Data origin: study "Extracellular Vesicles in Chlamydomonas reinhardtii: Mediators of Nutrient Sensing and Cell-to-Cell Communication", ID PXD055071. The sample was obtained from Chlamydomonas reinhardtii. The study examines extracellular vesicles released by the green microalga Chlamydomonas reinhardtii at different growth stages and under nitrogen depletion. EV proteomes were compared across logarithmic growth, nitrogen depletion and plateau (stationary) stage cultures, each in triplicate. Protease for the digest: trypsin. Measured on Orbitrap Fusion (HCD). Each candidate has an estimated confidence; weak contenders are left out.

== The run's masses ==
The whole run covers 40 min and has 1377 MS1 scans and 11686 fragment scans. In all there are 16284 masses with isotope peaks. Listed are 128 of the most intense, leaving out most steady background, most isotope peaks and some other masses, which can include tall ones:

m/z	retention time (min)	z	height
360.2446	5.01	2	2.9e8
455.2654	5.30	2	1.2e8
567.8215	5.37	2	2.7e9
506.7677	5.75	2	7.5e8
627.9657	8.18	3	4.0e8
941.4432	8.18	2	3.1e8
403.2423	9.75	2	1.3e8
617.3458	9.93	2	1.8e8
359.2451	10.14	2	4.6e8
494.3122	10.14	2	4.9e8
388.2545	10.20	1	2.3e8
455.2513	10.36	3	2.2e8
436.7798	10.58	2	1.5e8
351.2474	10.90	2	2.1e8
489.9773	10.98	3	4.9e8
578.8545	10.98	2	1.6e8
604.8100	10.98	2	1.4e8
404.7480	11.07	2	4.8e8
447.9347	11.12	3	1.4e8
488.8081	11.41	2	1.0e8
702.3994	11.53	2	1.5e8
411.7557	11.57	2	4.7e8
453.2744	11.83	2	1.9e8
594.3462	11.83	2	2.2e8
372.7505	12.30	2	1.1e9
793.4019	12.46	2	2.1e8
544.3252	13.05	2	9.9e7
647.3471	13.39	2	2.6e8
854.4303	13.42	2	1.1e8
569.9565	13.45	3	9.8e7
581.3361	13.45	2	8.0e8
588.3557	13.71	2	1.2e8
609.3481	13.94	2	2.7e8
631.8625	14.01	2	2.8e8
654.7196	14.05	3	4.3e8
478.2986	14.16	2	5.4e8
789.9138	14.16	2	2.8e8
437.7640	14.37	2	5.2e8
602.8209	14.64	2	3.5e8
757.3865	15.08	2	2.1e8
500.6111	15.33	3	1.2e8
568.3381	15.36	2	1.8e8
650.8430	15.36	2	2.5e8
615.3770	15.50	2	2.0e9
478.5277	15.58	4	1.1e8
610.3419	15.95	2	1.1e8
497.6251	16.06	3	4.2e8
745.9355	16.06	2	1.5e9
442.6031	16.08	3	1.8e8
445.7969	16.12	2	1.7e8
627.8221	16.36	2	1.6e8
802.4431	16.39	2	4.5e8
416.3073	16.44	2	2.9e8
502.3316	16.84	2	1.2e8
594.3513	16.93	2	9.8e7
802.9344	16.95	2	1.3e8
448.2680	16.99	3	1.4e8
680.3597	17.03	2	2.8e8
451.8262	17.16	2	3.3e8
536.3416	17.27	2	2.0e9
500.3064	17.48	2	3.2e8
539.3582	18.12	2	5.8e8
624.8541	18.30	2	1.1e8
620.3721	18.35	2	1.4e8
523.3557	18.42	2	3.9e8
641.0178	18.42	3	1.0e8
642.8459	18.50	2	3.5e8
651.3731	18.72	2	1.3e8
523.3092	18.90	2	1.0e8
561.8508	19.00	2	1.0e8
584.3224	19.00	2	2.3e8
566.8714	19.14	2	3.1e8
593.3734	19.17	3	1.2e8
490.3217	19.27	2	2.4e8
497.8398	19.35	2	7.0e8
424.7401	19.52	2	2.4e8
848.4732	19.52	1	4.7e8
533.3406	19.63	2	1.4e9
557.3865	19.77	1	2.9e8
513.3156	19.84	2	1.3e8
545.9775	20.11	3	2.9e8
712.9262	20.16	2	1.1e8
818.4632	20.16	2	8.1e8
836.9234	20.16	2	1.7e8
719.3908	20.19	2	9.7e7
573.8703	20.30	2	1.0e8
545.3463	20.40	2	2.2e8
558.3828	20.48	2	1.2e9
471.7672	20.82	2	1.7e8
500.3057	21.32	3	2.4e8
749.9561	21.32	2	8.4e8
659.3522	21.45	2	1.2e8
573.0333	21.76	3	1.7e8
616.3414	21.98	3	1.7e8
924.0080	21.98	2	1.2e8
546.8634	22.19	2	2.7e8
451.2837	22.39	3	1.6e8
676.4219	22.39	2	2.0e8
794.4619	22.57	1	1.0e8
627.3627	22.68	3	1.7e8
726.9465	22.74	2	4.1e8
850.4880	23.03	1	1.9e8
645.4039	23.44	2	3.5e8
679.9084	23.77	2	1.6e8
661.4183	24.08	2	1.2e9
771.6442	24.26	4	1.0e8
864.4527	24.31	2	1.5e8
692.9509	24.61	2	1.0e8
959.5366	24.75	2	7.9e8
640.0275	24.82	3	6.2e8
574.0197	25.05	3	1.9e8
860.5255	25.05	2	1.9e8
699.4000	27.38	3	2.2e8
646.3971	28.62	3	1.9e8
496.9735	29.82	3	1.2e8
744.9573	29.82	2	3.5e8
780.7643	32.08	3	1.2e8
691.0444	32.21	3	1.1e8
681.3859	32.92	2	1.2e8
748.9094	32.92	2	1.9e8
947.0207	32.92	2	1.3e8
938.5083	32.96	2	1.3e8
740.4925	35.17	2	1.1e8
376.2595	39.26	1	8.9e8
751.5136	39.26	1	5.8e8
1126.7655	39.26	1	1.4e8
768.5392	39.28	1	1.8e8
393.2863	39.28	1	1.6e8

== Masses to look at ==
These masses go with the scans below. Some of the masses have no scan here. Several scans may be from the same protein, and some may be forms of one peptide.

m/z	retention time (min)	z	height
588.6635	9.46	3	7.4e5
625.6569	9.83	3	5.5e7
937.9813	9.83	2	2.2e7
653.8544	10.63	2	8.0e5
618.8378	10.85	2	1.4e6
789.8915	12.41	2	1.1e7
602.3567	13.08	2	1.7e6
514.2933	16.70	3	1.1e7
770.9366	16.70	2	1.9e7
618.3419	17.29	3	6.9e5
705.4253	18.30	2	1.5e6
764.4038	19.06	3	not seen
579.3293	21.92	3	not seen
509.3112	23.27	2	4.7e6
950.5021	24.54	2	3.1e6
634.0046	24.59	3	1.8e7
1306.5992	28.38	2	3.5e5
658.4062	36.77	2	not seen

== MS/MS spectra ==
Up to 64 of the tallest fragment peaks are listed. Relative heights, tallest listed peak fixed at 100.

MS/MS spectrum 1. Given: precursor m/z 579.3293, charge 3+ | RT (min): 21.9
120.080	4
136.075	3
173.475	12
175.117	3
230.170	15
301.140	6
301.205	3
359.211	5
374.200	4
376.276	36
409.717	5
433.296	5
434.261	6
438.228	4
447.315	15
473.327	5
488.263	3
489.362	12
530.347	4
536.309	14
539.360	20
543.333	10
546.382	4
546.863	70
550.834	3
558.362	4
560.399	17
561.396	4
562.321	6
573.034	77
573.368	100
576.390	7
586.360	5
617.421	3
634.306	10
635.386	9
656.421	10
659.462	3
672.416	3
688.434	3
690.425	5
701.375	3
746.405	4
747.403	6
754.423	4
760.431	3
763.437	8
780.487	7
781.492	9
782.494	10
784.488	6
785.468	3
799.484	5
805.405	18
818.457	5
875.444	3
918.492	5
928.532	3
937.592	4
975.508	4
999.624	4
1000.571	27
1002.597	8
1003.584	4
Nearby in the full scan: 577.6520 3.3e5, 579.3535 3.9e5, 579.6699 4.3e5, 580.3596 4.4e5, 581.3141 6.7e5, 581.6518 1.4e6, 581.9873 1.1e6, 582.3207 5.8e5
Shortlist: {"[TMT6plex]-QGFQDIGANSIK[TMT6plex]": "fairly high"}
Explained peaks: immonium F = 120.080, whole tag = 230.170, y(1) = 376.276, y(2) = 489.362, b(3) = 562.321, y(3) = 576.390, y(4)-H2O = 672.416, y(4) = 690.425, b(5) = 805.405, b(6) = 918.492, b(7) = 975.508

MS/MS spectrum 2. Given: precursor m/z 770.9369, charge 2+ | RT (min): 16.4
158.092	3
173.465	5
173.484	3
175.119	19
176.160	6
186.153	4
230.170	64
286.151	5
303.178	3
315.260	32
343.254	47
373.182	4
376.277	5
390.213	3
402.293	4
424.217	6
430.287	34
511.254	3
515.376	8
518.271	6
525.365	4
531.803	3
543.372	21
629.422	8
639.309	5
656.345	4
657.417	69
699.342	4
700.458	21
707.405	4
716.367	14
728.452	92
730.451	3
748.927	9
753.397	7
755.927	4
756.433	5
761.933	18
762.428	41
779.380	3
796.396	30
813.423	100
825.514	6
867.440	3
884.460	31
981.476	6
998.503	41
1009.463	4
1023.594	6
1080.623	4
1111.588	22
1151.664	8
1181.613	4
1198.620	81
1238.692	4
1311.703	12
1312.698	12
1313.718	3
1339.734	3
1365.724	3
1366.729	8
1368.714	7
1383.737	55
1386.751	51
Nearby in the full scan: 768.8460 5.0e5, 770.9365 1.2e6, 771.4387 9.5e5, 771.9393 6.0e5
Shortlist: {"[TMT6plex]-ISLNAPPTGASQR": "high"}
Explained peaks: y(1)-NH3 = 158.092, y(1) = 175.119, whole tag = 230.170, y(2)-NH3 = 286.151, y(2) = 303.178, a(1) = 315.260, b(1) = 343.254, y(3)-NH3 = 373.182, y(3) = 390.213, a(2) = 402.293, int PPTGA = 424.217, b(2) = 430.287, int PPTGAS = 511.254, a(3) = 515.376, y(5) = 518.271, b(3)-H2O = 525.365, b(3) = 543.372, a(4) = 629.422, b(4) = 657.417, y(7)-NH3 = 699.342, a(5) = 700.458, y(7) = 716.367, b(5) = 728.452, precursor-H2O++ = 761.933, precursor-NH3++ = 762.428, y(8)-NH3 = 796.396, y(8) = 813.423, b(6) = 825.514, y(9)-NH3 = 867.440, y(9) = 884.460, y(10)-NH3 = 981.476, y(10) = 998.503, b(9) = 1080.623, y(11) = 1111.588, b(10) = 1151.664, y(12) = 1198.620, b(11) = 1238.692

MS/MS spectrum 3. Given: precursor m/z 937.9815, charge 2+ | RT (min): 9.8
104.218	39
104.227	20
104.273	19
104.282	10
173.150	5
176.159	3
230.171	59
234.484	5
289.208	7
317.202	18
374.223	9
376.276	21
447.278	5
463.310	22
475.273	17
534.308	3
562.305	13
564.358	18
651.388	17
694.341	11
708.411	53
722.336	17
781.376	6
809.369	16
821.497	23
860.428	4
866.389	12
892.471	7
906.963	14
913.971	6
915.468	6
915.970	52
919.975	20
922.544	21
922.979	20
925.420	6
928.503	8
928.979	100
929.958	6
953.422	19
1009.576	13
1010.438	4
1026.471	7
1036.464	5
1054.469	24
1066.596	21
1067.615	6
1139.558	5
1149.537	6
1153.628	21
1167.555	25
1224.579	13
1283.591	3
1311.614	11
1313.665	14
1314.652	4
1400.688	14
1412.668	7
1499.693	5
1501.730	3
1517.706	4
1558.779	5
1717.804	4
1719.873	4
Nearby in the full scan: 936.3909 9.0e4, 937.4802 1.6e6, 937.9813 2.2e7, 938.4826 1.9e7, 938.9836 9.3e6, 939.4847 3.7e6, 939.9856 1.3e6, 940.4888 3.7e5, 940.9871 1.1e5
Shortlist: {"[TMT6plex]-SGTSC[Carbamidomethyl]SGSTLGSTSK[TMT6plex]": "high"}
Explained peaks: whole tag = 230.171, a(1) = 289.208, b(1) = 317.202, b(2) = 374.223, y(1) = 376.276, a(3) = 447.278, y(2) = 463.310, b(3) = 475.273, a(4) = 534.308, b(4) = 562.305, y(3) = 564.358, y(4) = 651.388, a(5) = 694.341, y(5) = 708.411, b(5) = 722.336, a(6) = 781.376, b(6) = 809.369, y(6) = 821.497, b(7) = 866.389, y(7) = 922.544, precursor-H2O++ = 928.979, b(8) = 953.422, y(8) = 1009.576, a(9) = 1026.471, b(9)-H2O = 1036.464, b(9) = 1054.469, y(9) = 1066.596, a(10) = 1139.558, b(10)-H2O = 1149.537, y(10) = 1153.628, b(10) = 1167.555, b(11) = 1224.579, b(12) = 1311.614, y(11) = 1313.665, y(12) = 1400.688, b(13) = 1412.668, b(14) = 1499.693, y(13) = 1501.730

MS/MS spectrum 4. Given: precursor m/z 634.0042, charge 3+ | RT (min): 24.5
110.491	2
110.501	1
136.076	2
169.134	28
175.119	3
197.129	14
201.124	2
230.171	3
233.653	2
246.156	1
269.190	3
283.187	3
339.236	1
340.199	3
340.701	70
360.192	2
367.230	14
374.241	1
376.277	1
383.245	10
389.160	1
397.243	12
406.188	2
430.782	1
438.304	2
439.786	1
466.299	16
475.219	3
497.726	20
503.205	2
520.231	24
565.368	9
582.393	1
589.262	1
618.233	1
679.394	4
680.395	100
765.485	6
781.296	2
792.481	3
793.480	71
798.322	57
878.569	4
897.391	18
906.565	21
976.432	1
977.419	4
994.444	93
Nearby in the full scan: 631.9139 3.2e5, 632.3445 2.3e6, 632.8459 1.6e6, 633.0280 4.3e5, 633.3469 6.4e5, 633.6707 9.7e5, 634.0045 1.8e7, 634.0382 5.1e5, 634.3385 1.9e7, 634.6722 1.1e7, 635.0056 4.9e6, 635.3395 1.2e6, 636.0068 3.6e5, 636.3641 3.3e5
Shortlist: {"[TMT6plex]-HVVDLIPVYDNC[Carbamidomethyl]AR": "high"}
Explained peaks: immonium Y = 136.076, int PV-CO = 169.134, y(1) = 175.119, int PV = 197.129, whole tag = 230.171, b(2)++ = 233.653, y(2) = 246.156, b(3)++ = 283.187, a(1) = 339.236, b(4)++ = 340.701, int PVY = 360.192, b(1) = 367.230, y(3)-NH3 = 389.160, b(5)++ = 397.243, y(3) = 406.188, a(2) = 438.304, b(2) = 466.299, int PVYD = 475.219, y(8)++ = 497.726, y(4)-NH3 = 503.205, y(4) = 520.231, b(3) = 565.368, int PVYDN = 589.262, y(5)-NH3 = 618.233, b(4) = 680.395, a(5) = 765.485, y(6)-NH3 = 781.296, b(5) = 793.480, y(6) = 798.322, a(6) = 878.569, y(7) = 897.391, b(6) = 906.565, y(8)-H2O = 976.432, y(8)-NH3 = 977.419, y(8) = 994.444

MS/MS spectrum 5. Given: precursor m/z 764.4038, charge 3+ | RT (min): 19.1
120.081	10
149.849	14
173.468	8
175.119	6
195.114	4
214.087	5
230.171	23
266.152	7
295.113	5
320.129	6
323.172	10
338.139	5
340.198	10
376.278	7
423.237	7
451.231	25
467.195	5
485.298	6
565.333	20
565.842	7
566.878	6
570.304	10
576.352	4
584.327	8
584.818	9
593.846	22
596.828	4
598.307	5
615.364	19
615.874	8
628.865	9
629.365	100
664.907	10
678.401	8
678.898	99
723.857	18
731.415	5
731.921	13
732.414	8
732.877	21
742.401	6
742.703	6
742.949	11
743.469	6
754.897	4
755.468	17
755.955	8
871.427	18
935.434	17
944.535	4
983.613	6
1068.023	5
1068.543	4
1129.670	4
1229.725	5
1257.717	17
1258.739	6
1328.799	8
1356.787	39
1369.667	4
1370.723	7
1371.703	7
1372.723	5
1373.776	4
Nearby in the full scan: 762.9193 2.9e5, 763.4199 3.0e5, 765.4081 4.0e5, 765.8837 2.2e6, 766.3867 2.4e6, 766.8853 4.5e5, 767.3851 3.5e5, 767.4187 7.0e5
Shortlist: {"[TMT6plex]-K[TMT6plex]APSATDGAVPPAGQFM[Oxidation]TA": "medium"}
Explained peaks: immonium F = 120.081, int PP = 195.114, whole tag = 230.171, int PPA = 266.152, int FM[Oxidation] = 295.113, y(3)-H2O = 320.129, int PPAG = 323.172, y(3) = 338.139, int PPAGQ = 451.231, y(4)-H2O = 467.195, b(7)++ = 565.333, b(8)++ = 593.846, b(9)++ = 629.365, b(10)++ = 678.898, y(9)-CH4SO = 871.427, y(9) = 935.434, b(7) = 1129.670, a(9) = 1229.725, b(9) = 1257.717, a(10) = 1328.799, b(10) = 1356.787

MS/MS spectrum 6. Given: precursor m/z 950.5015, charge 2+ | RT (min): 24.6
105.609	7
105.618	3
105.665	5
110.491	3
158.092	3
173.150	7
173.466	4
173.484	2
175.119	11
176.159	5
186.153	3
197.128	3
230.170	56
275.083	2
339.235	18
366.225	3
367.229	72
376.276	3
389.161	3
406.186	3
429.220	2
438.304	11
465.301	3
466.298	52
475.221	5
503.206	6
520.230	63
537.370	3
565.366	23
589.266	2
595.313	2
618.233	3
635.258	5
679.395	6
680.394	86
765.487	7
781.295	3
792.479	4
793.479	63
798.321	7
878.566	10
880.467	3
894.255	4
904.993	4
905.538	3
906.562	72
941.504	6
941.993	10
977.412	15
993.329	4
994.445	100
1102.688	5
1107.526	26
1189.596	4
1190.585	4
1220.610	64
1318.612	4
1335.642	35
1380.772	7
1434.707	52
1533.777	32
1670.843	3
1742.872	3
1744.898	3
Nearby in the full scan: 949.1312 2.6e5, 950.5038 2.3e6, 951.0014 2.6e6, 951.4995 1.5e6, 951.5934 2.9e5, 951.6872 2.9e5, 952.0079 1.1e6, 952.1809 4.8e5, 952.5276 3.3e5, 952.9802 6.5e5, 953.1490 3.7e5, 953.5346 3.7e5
The same neutral mass as scan 4, at another charge and at about the same time. The peaks in common include scan 4's b(4), b(5), b(6), y(1), y(3), y(4), y(6) and y(8).
Shortlist: {"[TMT6plex]-HVVDLIPVYDNC[Carbamidomethyl]AR": "high"}
Explained peaks: y(1)-NH3 = 158.092, y(1) = 175.119, int PV = 197.128, whole tag = 230.170, int NC[Carbamidomethyl] = 275.083, a(1) = 339.235, b(1) = 367.229, y(3)-NH3 = 389.161, y(3) = 406.186, a(2) = 438.304, b(2) = 466.298, int PVYD = 475.221, y(4)-NH3 = 503.206, y(4) = 520.230, a(3) = 537.370, b(3) = 565.366, int PVYDN = 589.266, y(5)-NH3 = 618.233, y(5) = 635.258, b(4) = 680.394, a(5) = 765.487, y(6)-NH3 = 781.295, b(5) = 793.479, y(6) = 798.321, a(6) = 878.566, b(6) = 906.562, precursor-H2O++ = 941.504, precursor-NH3++ = 941.993, y(8)-NH3 = 977.412, y(8) = 994.445, b(8) = 1102.688, y(9) = 1107.526, y(10) = 1220.610, y(11)-NH3 = 1318.612, y(11) = 1335.642, b(10) = 1380.772, y(12) = 1434.707, y(13) = 1533.777

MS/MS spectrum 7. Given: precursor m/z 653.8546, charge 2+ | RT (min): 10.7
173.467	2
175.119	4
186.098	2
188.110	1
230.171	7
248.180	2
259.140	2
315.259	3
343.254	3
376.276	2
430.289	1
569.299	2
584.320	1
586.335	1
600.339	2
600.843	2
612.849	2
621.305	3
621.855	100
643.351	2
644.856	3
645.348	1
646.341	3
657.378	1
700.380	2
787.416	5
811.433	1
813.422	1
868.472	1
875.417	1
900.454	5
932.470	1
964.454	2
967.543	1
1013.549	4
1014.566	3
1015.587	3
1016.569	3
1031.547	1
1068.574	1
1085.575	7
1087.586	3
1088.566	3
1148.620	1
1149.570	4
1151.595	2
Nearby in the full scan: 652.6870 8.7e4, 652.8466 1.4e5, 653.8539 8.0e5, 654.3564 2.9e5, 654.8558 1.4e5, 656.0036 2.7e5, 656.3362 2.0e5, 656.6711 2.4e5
Shortlist: {"[TMT6plex]-LSSM[Oxidation]GPGGVTR": "fairly high"}
Explained peaks: y(1) = 175.119, whole tag = 230.171, y(2)-NH3 = 259.140, a(1) = 315.259, b(1) = 343.254, b(2) = 430.289, y(6)-NH3 = 569.299, y(6) = 586.335, precursor-CH4SO++ = 621.855, y(7) = 643.351, precursor-H2O++ = 644.856, precursor-NH3++ = 645.348, b(4)-H2O = 646.341, b(5)-CH4SO = 657.378, y(9)-CH4SO = 813.422, b(8)-CH4SO = 868.472, y(10)-CH4SO = 900.454, b(8) = 932.470, y(10) = 964.454, b(9)-CH4SO = 967.543, b(9) = 1031.547

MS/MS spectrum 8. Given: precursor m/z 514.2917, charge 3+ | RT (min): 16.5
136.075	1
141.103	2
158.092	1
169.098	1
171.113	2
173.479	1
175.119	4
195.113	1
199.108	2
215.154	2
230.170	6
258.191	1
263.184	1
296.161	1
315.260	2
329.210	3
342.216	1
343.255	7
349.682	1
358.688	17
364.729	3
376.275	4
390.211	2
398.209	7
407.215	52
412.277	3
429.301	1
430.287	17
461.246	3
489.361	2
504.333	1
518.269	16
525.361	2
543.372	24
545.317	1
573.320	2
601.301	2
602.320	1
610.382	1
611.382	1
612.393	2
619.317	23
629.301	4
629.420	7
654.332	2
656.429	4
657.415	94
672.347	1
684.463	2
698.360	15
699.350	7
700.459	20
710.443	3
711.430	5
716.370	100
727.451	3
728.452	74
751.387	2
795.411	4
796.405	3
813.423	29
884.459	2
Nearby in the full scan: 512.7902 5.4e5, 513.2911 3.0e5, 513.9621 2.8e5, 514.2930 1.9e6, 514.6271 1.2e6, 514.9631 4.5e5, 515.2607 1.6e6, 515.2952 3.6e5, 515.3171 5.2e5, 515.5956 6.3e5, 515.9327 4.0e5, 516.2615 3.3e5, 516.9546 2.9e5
Same neutral mass as scan 2, in a different charge state and at about the same time. Shared peaks include that scan's b(4), b(5), y(1), y(3), y(5), y(7), y(8) and y(9).
Shortlist: {"[TMT6plex]-ISLNAPPTGASQR": "high"}
Explained peaks: int AP-CO = 141.103, y(1)-NH3 = 158.092, int AP = 169.098, int PT-CO = 171.113, y(1) = 175.119, int PP = 195.113, int PT = 199.108, whole tag = 230.170, int PPT = 296.161, a(1) = 315.260, b(1) = 343.255, y(7)-H2O++ = 349.682, y(7)++ = 358.688, y(3) = 390.211, y(8)-H2O++ = 398.209, y(8)++ = 407.215, b(2)-H2O = 412.277, b(2) = 430.287, y(4) = 461.246, y(5) = 518.269, b(3)-H2O = 525.361, b(3) = 543.372, y(6)-H2O = 601.301, y(6) = 619.317, a(4) = 629.420, b(4) = 657.415, y(7)-H2O = 698.360, y(7)-NH3 = 699.350, a(5) = 700.459, b(5)-H2O = 710.443, b(5)-NH3 = 711.430, y(7) = 716.370, b(5) = 728.452, y(8)-H2O = 795.411, y(8) = 813.423, y(9) = 884.459

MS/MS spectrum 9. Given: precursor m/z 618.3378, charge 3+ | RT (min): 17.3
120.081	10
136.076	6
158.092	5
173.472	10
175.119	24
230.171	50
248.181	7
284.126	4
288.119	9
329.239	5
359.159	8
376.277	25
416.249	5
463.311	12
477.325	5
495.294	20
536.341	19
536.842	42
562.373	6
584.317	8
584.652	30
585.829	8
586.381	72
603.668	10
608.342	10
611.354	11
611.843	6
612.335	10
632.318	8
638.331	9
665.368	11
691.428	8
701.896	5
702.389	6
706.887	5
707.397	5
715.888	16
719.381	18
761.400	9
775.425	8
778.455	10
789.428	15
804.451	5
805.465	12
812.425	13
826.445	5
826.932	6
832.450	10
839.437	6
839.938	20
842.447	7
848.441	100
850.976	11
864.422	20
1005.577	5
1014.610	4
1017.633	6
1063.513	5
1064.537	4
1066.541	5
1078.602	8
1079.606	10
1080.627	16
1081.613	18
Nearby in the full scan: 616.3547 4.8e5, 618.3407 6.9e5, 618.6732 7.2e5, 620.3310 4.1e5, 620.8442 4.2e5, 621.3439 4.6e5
Shortlist: {"[TMT6plex]-WSEK[TMT6plex]PENTFTR": "high"}
Explained peaks: immonium F = 120.081, y(1)-NH3 = 158.092, y(1) = 175.119, whole tag = 230.171, b(1) = 416.249, b(4)++ = 495.294, b(6)++ = 608.342, precursor-H2O+++ = 612.335, b(3) = 632.318, y(5) = 638.331, b(7)++ = 665.368, b(8)-H2O++ = 706.887, b(8)++ = 715.888, y(10)++ = 719.381, b(9)++ = 789.428, b(10)++ = 839.938, y(7) = 864.422

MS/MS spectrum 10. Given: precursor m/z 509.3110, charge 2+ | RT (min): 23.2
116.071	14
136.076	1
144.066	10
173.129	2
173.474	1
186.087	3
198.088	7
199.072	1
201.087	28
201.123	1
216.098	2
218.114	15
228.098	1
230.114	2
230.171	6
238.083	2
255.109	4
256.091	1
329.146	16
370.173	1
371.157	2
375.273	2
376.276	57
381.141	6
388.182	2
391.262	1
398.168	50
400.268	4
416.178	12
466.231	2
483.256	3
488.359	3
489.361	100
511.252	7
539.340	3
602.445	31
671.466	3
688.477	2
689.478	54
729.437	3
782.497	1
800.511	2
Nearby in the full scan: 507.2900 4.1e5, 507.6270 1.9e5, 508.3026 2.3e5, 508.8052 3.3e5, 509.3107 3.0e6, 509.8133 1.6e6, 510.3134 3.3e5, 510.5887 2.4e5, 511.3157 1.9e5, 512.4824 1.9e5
Shortlist: {"[Acetyl]-ASQISIK[TMT6plex]": "very low"}
Explained peaks: int IS-CO = 173.129, int SQ-H2O = 198.088, b(2) = 201.087, int IS = 201.123, int SQ = 216.098, whole tag = 230.171, b(3) = 329.146, y(1) = 376.276, y(5)-H2O++ = 400.268, y(2) = 489.361, b(5)-H2O = 511.252, y(4)-H2O = 671.466, y(4) = 689.478, y(5)-NH3 = 800.511

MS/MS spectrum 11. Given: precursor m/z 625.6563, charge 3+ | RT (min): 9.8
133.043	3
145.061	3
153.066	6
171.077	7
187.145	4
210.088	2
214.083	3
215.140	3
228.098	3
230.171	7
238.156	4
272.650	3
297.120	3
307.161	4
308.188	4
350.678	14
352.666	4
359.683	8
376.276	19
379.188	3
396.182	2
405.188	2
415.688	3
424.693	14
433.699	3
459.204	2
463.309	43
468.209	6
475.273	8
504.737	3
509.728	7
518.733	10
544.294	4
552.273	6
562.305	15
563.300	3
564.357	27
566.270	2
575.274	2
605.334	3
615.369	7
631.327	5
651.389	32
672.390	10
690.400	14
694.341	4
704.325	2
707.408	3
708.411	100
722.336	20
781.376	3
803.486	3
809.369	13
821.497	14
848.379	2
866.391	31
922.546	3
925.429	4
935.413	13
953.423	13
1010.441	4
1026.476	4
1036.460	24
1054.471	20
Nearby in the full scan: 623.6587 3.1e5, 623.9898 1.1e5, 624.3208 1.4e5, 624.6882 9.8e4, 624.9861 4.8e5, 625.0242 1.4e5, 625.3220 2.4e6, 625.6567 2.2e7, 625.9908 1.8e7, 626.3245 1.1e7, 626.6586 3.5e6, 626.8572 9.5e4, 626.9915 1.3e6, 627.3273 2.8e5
The same neutral mass as scan 3, at another charge and at about the same time. Recurring here: that scan's b(9), y(1), y(2), y(3), y(4), y(5), y(6) and y(7).
Shortlist: {"[TMT6plex]-SGTSC[Carbamidomethyl]SGSTLGSTSK[TMT6plex]": "high"}
Explained peaks: immonium C(cam) = 133.043, int SG = 145.061, int TL-CO = 187.145, int TL = 215.140, whole tag = 230.171, y(1) = 376.276, y(2) = 463.309, b(3) = 475.273, b(4)-H2O = 544.294, b(4) = 562.305, y(3) = 564.357, y(4) = 651.389, y(5)-H2O = 690.400, a(5) = 694.341, b(5)-H2O = 704.325, y(5) = 708.411, b(5) = 722.336, a(6) = 781.376, y(6)-H2O = 803.486, b(6) = 809.369, y(6) = 821.497, b(7)-H2O = 848.379, b(7) = 866.391, y(7) = 922.546, a(8) = 925.429, b(8)-H2O = 935.413, b(8) = 953.423, a(9) = 1026.476, b(9)-H2O = 1036.460, b(9) = 1054.471

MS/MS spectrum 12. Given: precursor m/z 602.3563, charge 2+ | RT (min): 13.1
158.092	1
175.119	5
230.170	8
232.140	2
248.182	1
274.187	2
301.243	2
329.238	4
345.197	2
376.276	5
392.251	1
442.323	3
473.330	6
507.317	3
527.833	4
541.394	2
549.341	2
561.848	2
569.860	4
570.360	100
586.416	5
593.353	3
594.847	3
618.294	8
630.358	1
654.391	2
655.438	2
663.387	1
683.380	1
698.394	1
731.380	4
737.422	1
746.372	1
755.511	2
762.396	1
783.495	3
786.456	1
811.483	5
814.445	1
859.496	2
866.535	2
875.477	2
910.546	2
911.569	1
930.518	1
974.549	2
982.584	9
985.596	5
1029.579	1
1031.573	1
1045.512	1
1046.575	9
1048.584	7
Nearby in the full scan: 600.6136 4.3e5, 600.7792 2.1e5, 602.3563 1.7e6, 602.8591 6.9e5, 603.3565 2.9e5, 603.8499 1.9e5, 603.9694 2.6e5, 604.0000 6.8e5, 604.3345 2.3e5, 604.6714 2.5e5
Shortlist: {"[TMT6plex]-VIVNQM[Oxidation]VR": "fairly high"}
Explained peaks: y(1)-NH3 = 158.092, y(1) = 175.119, whole tag = 230.170, y(2) = 274.187, a(1) = 301.243, b(1) = 329.238, b(2) = 442.323, b(3) = 541.394, precursor-CH4SO++ = 570.360, precursor-H2O++ = 593.353, b(4) = 655.438, y(6)-CH4SO = 698.394, y(6) = 762.396, b(5) = 783.495, y(7)-CH4SO = 811.483, b(6)-CH4SO = 866.535, y(7) = 875.477, b(6) = 930.518

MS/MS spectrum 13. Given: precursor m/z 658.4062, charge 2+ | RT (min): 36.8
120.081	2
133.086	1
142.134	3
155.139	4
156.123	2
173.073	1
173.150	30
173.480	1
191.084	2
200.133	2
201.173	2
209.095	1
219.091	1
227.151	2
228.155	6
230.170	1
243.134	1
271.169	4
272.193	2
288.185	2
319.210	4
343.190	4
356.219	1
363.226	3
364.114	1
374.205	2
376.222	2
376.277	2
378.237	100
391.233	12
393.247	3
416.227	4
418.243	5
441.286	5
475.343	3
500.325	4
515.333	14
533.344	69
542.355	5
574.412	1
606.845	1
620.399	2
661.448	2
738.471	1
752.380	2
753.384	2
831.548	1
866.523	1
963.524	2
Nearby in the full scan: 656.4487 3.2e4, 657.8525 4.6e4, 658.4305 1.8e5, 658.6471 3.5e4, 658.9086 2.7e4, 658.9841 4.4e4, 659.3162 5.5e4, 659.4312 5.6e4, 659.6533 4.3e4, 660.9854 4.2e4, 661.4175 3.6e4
Shortlist: unidentified

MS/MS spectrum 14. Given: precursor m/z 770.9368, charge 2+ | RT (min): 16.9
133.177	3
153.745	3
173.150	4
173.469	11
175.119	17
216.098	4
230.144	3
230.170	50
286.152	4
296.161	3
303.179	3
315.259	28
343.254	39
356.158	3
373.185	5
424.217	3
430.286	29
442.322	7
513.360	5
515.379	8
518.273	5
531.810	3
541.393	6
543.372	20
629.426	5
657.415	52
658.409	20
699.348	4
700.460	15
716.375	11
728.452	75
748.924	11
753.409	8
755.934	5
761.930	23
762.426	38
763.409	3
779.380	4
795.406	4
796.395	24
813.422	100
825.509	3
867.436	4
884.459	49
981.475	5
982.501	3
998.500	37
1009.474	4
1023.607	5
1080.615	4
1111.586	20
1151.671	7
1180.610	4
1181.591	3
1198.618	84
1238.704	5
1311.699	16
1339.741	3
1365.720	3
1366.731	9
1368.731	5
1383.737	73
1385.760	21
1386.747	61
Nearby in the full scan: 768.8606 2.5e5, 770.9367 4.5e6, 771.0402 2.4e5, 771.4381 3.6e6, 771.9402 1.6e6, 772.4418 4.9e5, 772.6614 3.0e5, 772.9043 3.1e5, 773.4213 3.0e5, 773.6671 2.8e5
The same precursor as scan 2. Shared peaks include scan 2's y(2), y(5), y(7), y(8), y(9), y(10), y(11) and y(12).
Shortlist: {"[TMT6plex]-ISLNAPPTGASQR": "high"}
Explained peaks: y(1) = 175.119, int SQ = 216.098, whole tag = 230.170, y(2)-NH3 = 286.152, int PPT = 296.161, y(2) = 303.179, a(1) = 315.259, b(1) = 343.254, y(3)-NH3 = 373.185, int PPTGA = 424.217, b(2) = 430.286, a(3) = 515.379, y(5) = 518.273, b(3) = 543.372, b(4) = 657.415, y(7)-NH3 = 699.348, a(5) = 700.460, y(7) = 716.375, b(5) = 728.452, precursor-H2O++ = 761.930, precursor-NH3++ = 762.426, y(8)-H2O = 795.406, y(8)-NH3 = 796.395, y(8) = 813.422, b(6) = 825.509, y(9)-NH3 = 867.436, y(9) = 884.459, y(10)-NH3 = 981.475, y(10) = 998.500, b(8) = 1023.607, b(9) = 1080.615, y(11) = 1111.586, b(10) = 1151.671, y(12)-H2O = 1180.610, y(12)-NH3 = 1181.591, y(12) = 1198.618, b(11) = 1238.704

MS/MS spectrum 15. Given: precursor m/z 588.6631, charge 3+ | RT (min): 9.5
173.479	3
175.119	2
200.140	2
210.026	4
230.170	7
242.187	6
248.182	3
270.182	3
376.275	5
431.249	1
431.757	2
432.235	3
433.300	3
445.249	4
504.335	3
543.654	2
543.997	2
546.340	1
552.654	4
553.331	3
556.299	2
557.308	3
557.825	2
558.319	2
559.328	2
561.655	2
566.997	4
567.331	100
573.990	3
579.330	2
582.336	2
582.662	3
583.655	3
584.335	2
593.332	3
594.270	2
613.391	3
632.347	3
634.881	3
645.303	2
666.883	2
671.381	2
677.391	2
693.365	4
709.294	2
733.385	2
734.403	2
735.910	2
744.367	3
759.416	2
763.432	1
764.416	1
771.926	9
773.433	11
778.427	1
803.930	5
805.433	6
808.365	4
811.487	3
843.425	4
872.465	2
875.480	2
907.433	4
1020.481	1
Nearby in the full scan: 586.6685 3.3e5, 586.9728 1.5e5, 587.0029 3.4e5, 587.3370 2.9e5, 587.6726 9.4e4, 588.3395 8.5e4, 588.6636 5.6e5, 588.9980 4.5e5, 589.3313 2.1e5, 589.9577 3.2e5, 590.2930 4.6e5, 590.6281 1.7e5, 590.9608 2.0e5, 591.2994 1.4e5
Shortlist: {"[TMT6plex]-SDTVTRPTPGM[Oxidation]K[TMT6plex]": "fairly high"}
Explained peaks: whole tag = 230.170, y(1) = 376.275, b(2) = 432.235, b(6)++ = 445.249, y(8)-H2O++ = 557.825, precursor-CH4SO+++ = 567.331, precursor-H2O+++ = 582.662, y(4)-CH4SO = 613.391, b(4) = 632.347, y(10)-CH4SO++ = 634.881, y(10)++ = 666.883, y(4) = 677.391, b(5) = 733.385, y(5) = 778.427, y(6)-CH4SO = 811.487, b(6)-NH3 = 872.465, y(6) = 875.480

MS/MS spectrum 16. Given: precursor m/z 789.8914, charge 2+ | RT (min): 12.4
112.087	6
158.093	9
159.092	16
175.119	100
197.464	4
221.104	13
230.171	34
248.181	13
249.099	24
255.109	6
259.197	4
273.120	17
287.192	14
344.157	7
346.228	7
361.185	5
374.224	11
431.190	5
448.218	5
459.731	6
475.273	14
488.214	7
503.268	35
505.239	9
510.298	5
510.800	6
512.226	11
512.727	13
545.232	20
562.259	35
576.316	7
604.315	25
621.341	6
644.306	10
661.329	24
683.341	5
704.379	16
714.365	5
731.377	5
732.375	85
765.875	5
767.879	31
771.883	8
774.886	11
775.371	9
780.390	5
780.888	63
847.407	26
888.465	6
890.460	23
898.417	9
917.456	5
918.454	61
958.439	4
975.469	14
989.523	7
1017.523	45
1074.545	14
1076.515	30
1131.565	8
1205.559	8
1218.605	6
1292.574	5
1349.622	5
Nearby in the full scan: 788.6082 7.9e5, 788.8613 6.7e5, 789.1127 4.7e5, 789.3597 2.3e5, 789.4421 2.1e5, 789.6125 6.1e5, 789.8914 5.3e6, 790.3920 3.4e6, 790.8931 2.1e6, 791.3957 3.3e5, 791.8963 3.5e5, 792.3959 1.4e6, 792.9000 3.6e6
Shortlist: {"[TMT6plex]-GSETQWVGGSADR": "high"}
Explained peaks: immonium R-NH3 = 112.087, y(1)-NH3 = 158.093, immonium W = 159.092, y(1) = 175.119, whole tag = 230.171, a(1) = 259.197, y(2)-NH3 = 273.120, b(1) = 287.192, y(3)-NH3 = 344.157, a(2) = 346.228, y(3) = 361.185, b(2) = 374.224, y(4)-NH3 = 431.190, y(4) = 448.218, a(3) = 475.273, y(5)-NH3 = 488.214, b(3) = 503.268, y(5) = 505.239, y(6)-NH3 = 545.232, y(6) = 562.259, b(4) = 604.315, y(7)-NH3 = 644.306, y(7) = 661.329, a(5) = 704.379, b(5)-H2O = 714.365, b(5) = 732.375, precursor-H2O++ = 780.888, y(8) = 847.407, a(6) = 890.460, b(6) = 918.454, y(9)-NH3 = 958.439, y(9) = 975.469, a(7) = 989.523, b(7) = 1017.523, b(8) = 1074.545, y(10) = 1076.515, b(9) = 1131.565, y(11) = 1205.559, b(10) = 1218.605

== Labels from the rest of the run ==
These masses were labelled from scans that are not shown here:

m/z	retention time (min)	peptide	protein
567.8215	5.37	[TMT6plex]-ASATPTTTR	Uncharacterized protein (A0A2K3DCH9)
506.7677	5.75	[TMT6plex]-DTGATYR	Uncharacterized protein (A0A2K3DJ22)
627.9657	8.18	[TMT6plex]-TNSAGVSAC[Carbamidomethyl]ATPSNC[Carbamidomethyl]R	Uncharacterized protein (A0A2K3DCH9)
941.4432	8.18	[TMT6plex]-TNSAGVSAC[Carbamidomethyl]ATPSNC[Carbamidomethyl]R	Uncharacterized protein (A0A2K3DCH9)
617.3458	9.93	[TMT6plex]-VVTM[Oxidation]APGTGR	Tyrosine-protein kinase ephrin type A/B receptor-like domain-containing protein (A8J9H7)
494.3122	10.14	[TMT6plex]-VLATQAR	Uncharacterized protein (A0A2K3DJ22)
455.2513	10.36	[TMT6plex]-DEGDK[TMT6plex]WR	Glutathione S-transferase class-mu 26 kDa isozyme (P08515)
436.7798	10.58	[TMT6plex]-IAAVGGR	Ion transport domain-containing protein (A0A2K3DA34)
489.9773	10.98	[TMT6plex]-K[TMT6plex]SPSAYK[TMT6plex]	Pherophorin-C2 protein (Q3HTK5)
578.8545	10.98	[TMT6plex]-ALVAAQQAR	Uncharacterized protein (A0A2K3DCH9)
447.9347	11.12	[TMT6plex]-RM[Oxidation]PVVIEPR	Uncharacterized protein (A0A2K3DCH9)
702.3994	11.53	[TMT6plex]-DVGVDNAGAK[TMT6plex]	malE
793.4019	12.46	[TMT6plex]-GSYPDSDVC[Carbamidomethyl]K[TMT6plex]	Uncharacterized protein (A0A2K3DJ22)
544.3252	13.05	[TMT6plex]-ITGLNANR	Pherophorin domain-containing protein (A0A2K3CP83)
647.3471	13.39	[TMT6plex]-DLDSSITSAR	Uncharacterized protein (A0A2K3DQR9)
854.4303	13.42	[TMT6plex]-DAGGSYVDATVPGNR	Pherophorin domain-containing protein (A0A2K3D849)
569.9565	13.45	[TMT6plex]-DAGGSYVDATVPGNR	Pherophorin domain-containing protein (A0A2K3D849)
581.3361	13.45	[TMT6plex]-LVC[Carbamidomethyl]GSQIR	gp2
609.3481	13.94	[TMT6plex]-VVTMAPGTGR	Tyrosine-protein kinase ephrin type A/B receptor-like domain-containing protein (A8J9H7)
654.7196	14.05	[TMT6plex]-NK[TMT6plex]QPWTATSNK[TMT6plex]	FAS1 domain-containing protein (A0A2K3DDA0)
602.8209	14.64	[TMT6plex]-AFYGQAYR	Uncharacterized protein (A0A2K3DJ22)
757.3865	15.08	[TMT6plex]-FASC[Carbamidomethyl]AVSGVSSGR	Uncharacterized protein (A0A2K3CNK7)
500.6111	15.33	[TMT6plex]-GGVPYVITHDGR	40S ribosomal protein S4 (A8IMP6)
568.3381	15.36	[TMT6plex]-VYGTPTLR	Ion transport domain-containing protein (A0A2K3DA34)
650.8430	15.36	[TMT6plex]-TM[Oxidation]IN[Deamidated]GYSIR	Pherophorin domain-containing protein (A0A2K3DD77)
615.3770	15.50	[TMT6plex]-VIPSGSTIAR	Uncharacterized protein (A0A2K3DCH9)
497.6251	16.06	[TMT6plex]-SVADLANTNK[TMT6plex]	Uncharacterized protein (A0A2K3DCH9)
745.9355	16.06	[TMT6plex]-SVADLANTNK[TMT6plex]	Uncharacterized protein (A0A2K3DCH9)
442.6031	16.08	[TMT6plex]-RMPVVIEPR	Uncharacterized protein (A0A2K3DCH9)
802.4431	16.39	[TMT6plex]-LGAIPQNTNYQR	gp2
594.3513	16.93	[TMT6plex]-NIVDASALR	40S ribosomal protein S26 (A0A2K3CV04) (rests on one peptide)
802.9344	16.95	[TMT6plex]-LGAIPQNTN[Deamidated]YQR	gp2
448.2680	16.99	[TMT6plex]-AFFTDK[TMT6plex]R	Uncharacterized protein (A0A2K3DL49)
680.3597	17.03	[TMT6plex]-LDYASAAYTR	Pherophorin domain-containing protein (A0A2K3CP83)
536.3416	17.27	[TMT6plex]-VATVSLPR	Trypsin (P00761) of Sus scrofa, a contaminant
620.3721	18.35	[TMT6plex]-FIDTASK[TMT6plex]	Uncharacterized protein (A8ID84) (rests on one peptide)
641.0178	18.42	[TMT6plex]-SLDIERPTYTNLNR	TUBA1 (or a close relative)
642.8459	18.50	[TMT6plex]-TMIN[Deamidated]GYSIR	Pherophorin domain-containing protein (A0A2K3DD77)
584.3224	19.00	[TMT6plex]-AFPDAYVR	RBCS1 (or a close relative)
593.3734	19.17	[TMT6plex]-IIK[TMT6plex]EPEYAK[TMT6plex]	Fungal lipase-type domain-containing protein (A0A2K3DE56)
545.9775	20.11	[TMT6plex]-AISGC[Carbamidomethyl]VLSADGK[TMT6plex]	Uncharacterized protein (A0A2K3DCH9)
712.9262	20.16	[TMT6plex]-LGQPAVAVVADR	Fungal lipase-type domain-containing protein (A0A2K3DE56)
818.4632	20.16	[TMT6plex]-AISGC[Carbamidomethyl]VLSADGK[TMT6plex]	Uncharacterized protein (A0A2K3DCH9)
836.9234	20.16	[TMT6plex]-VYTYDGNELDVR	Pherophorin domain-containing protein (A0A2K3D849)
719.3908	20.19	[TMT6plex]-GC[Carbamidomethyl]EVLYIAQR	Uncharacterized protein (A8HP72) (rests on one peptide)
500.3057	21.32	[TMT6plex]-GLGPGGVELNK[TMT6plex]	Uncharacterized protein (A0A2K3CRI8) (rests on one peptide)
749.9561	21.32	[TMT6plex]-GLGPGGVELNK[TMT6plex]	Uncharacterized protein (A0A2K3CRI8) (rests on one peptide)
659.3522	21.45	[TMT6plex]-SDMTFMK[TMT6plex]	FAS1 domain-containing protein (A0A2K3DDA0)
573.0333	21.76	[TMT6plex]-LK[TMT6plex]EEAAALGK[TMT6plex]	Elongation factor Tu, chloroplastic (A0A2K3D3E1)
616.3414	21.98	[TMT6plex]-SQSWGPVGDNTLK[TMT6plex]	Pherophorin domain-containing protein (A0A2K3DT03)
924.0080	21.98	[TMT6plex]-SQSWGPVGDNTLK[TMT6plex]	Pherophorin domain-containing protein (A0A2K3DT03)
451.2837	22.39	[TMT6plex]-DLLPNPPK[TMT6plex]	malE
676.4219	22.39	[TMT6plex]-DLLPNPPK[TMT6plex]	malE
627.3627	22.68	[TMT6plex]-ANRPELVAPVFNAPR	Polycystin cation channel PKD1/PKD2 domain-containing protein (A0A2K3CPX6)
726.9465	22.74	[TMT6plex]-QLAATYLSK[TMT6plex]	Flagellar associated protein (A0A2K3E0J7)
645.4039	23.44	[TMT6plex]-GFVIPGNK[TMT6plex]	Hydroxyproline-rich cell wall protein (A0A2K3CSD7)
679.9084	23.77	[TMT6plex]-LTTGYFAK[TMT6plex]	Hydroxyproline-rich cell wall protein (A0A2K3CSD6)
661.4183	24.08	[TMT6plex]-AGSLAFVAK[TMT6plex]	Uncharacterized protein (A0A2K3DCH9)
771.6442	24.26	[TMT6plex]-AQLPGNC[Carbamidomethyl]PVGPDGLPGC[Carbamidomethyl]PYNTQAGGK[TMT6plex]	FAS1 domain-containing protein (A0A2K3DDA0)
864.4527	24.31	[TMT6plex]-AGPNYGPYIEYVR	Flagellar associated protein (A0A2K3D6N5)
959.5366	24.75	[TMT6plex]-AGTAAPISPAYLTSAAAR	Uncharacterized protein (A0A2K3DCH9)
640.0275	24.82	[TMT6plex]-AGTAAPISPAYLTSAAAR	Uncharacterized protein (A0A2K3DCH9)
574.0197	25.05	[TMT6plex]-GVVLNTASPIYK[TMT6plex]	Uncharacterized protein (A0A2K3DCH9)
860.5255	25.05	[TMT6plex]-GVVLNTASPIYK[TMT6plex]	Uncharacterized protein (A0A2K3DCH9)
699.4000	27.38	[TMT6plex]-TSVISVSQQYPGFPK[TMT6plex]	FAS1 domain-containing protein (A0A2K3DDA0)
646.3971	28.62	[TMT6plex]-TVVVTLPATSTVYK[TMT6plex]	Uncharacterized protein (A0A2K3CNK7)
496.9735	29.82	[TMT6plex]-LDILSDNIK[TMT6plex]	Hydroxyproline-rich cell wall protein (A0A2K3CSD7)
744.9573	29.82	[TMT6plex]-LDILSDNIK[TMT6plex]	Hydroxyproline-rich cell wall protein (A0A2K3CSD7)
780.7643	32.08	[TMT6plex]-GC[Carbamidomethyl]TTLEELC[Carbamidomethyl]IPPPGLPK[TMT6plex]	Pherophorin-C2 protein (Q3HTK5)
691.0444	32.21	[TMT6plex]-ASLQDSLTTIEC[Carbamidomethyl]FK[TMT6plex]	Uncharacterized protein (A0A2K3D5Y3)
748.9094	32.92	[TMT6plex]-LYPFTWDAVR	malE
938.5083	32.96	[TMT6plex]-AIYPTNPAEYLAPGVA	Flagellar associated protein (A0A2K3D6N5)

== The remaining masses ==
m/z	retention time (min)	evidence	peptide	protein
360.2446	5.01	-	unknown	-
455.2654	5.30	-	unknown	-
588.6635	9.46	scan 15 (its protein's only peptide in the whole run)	[TMT6plex]-SDTVTRPTPGM[Oxidation]K[TMT6plex]	Aromatic amino acid beta-eliminating lyase/threonine aldolase domain-containing protein (A8ICF1) (rests on one peptide)
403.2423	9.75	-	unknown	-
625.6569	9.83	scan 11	[TMT6plex]-SGTSC[Carbamidomethyl]SGSTLGSTSK[TMT6plex]	Fungal lipase-type domain-containing protein (A0A2K3DCY5)
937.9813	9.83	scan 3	[TMT6plex]-SGTSC[Carbamidomethyl]SGSTLGSTSK[TMT6plex]	Fungal lipase-type domain-containing protein (A0A2K3DCY5)
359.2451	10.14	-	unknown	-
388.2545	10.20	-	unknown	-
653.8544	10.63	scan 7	[TMT6plex]-LSSM[Oxidation]GPGGVTR	rpoB1
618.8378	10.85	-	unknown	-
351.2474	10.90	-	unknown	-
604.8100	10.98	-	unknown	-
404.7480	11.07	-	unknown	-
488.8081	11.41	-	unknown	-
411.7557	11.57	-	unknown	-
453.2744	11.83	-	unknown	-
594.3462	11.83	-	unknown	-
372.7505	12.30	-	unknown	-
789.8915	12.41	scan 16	[TMT6plex]-GSETQWVGGSADR	Fungal lipase-type domain-containing protein (A0A2K3DCY5)
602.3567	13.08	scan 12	[TMT6plex]-VIVNQM[Oxidation]VR	rpoB1
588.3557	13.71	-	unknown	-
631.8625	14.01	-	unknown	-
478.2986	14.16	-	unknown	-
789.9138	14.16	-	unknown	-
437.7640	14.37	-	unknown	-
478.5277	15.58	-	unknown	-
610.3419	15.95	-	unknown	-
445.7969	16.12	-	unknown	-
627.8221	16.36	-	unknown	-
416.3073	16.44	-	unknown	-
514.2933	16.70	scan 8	[TMT6plex]-ISLNAPPTGASQR	Uncharacterized protein (A0A2K3DD56)
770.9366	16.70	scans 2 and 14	[TMT6plex]-ISLNAPPTGASQR	Uncharacterized protein (A0A2K3DD56)
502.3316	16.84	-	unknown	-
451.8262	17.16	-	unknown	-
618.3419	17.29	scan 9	[TMT6plex]-WSEK[TMT6plex]PENTFTR	rpoB1
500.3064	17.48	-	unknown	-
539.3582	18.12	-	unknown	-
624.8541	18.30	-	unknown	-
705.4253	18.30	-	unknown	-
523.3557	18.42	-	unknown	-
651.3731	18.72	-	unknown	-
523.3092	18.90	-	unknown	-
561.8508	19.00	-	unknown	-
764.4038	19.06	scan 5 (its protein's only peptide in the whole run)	[TMT6plex]-K[TMT6plex]APSATDGAVPPAGQFM[Oxidation]TA (uncertain)	Uncharacterized protein (A8IL55), if the peptide is right (rests on one peptide)
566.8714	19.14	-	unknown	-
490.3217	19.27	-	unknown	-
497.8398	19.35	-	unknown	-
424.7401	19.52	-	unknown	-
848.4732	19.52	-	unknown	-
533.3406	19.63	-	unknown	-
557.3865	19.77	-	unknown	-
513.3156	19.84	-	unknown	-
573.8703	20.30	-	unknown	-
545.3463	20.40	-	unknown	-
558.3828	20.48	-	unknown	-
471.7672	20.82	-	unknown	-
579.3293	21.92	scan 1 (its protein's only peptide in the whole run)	[TMT6plex]-QGFQDIGANSIK[TMT6plex]	Inosine-5'-monophosphate dehydrogenase (A8JAP7) (rests on one peptide)
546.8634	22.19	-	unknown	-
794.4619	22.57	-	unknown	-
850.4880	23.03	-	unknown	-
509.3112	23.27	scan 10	[Acetyl]-ASQISIK[TMT6plex] (only a guess)	-
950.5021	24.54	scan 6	[TMT6plex]-HVVDLIPVYDNC[Carbamidomethyl]AR	Fungal lipase-type domain-containing protein (A0A2K3DCY5)
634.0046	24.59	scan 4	[TMT6plex]-HVVDLIPVYDNC[Carbamidomethyl]AR	Fungal lipase-type domain-containing protein (A0A2K3DCY5)
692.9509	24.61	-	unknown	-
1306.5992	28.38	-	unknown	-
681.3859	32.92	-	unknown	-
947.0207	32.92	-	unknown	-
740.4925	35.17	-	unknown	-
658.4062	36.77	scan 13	unknown	-
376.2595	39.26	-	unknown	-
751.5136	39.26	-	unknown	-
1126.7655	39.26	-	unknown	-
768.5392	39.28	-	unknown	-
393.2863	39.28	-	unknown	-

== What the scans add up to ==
- Scans 3, 4, 6, 11 and 16: 3 peptides of Fungal lipase-type domain-containing protein (CHLRE_09g399400v5, A0A2K3DCY5). These scans cover residues 356-370, 742-754 and 889-902 of its 1195 residues.
- Scans 7, 9 and 12: 3 peptides of DNA-directed RNA polymerase subunit beta N-terminal section (rpoB1, Q8HTL6). These scans cover residues 233-240, 258-268 and 612-622 of its 822 residues.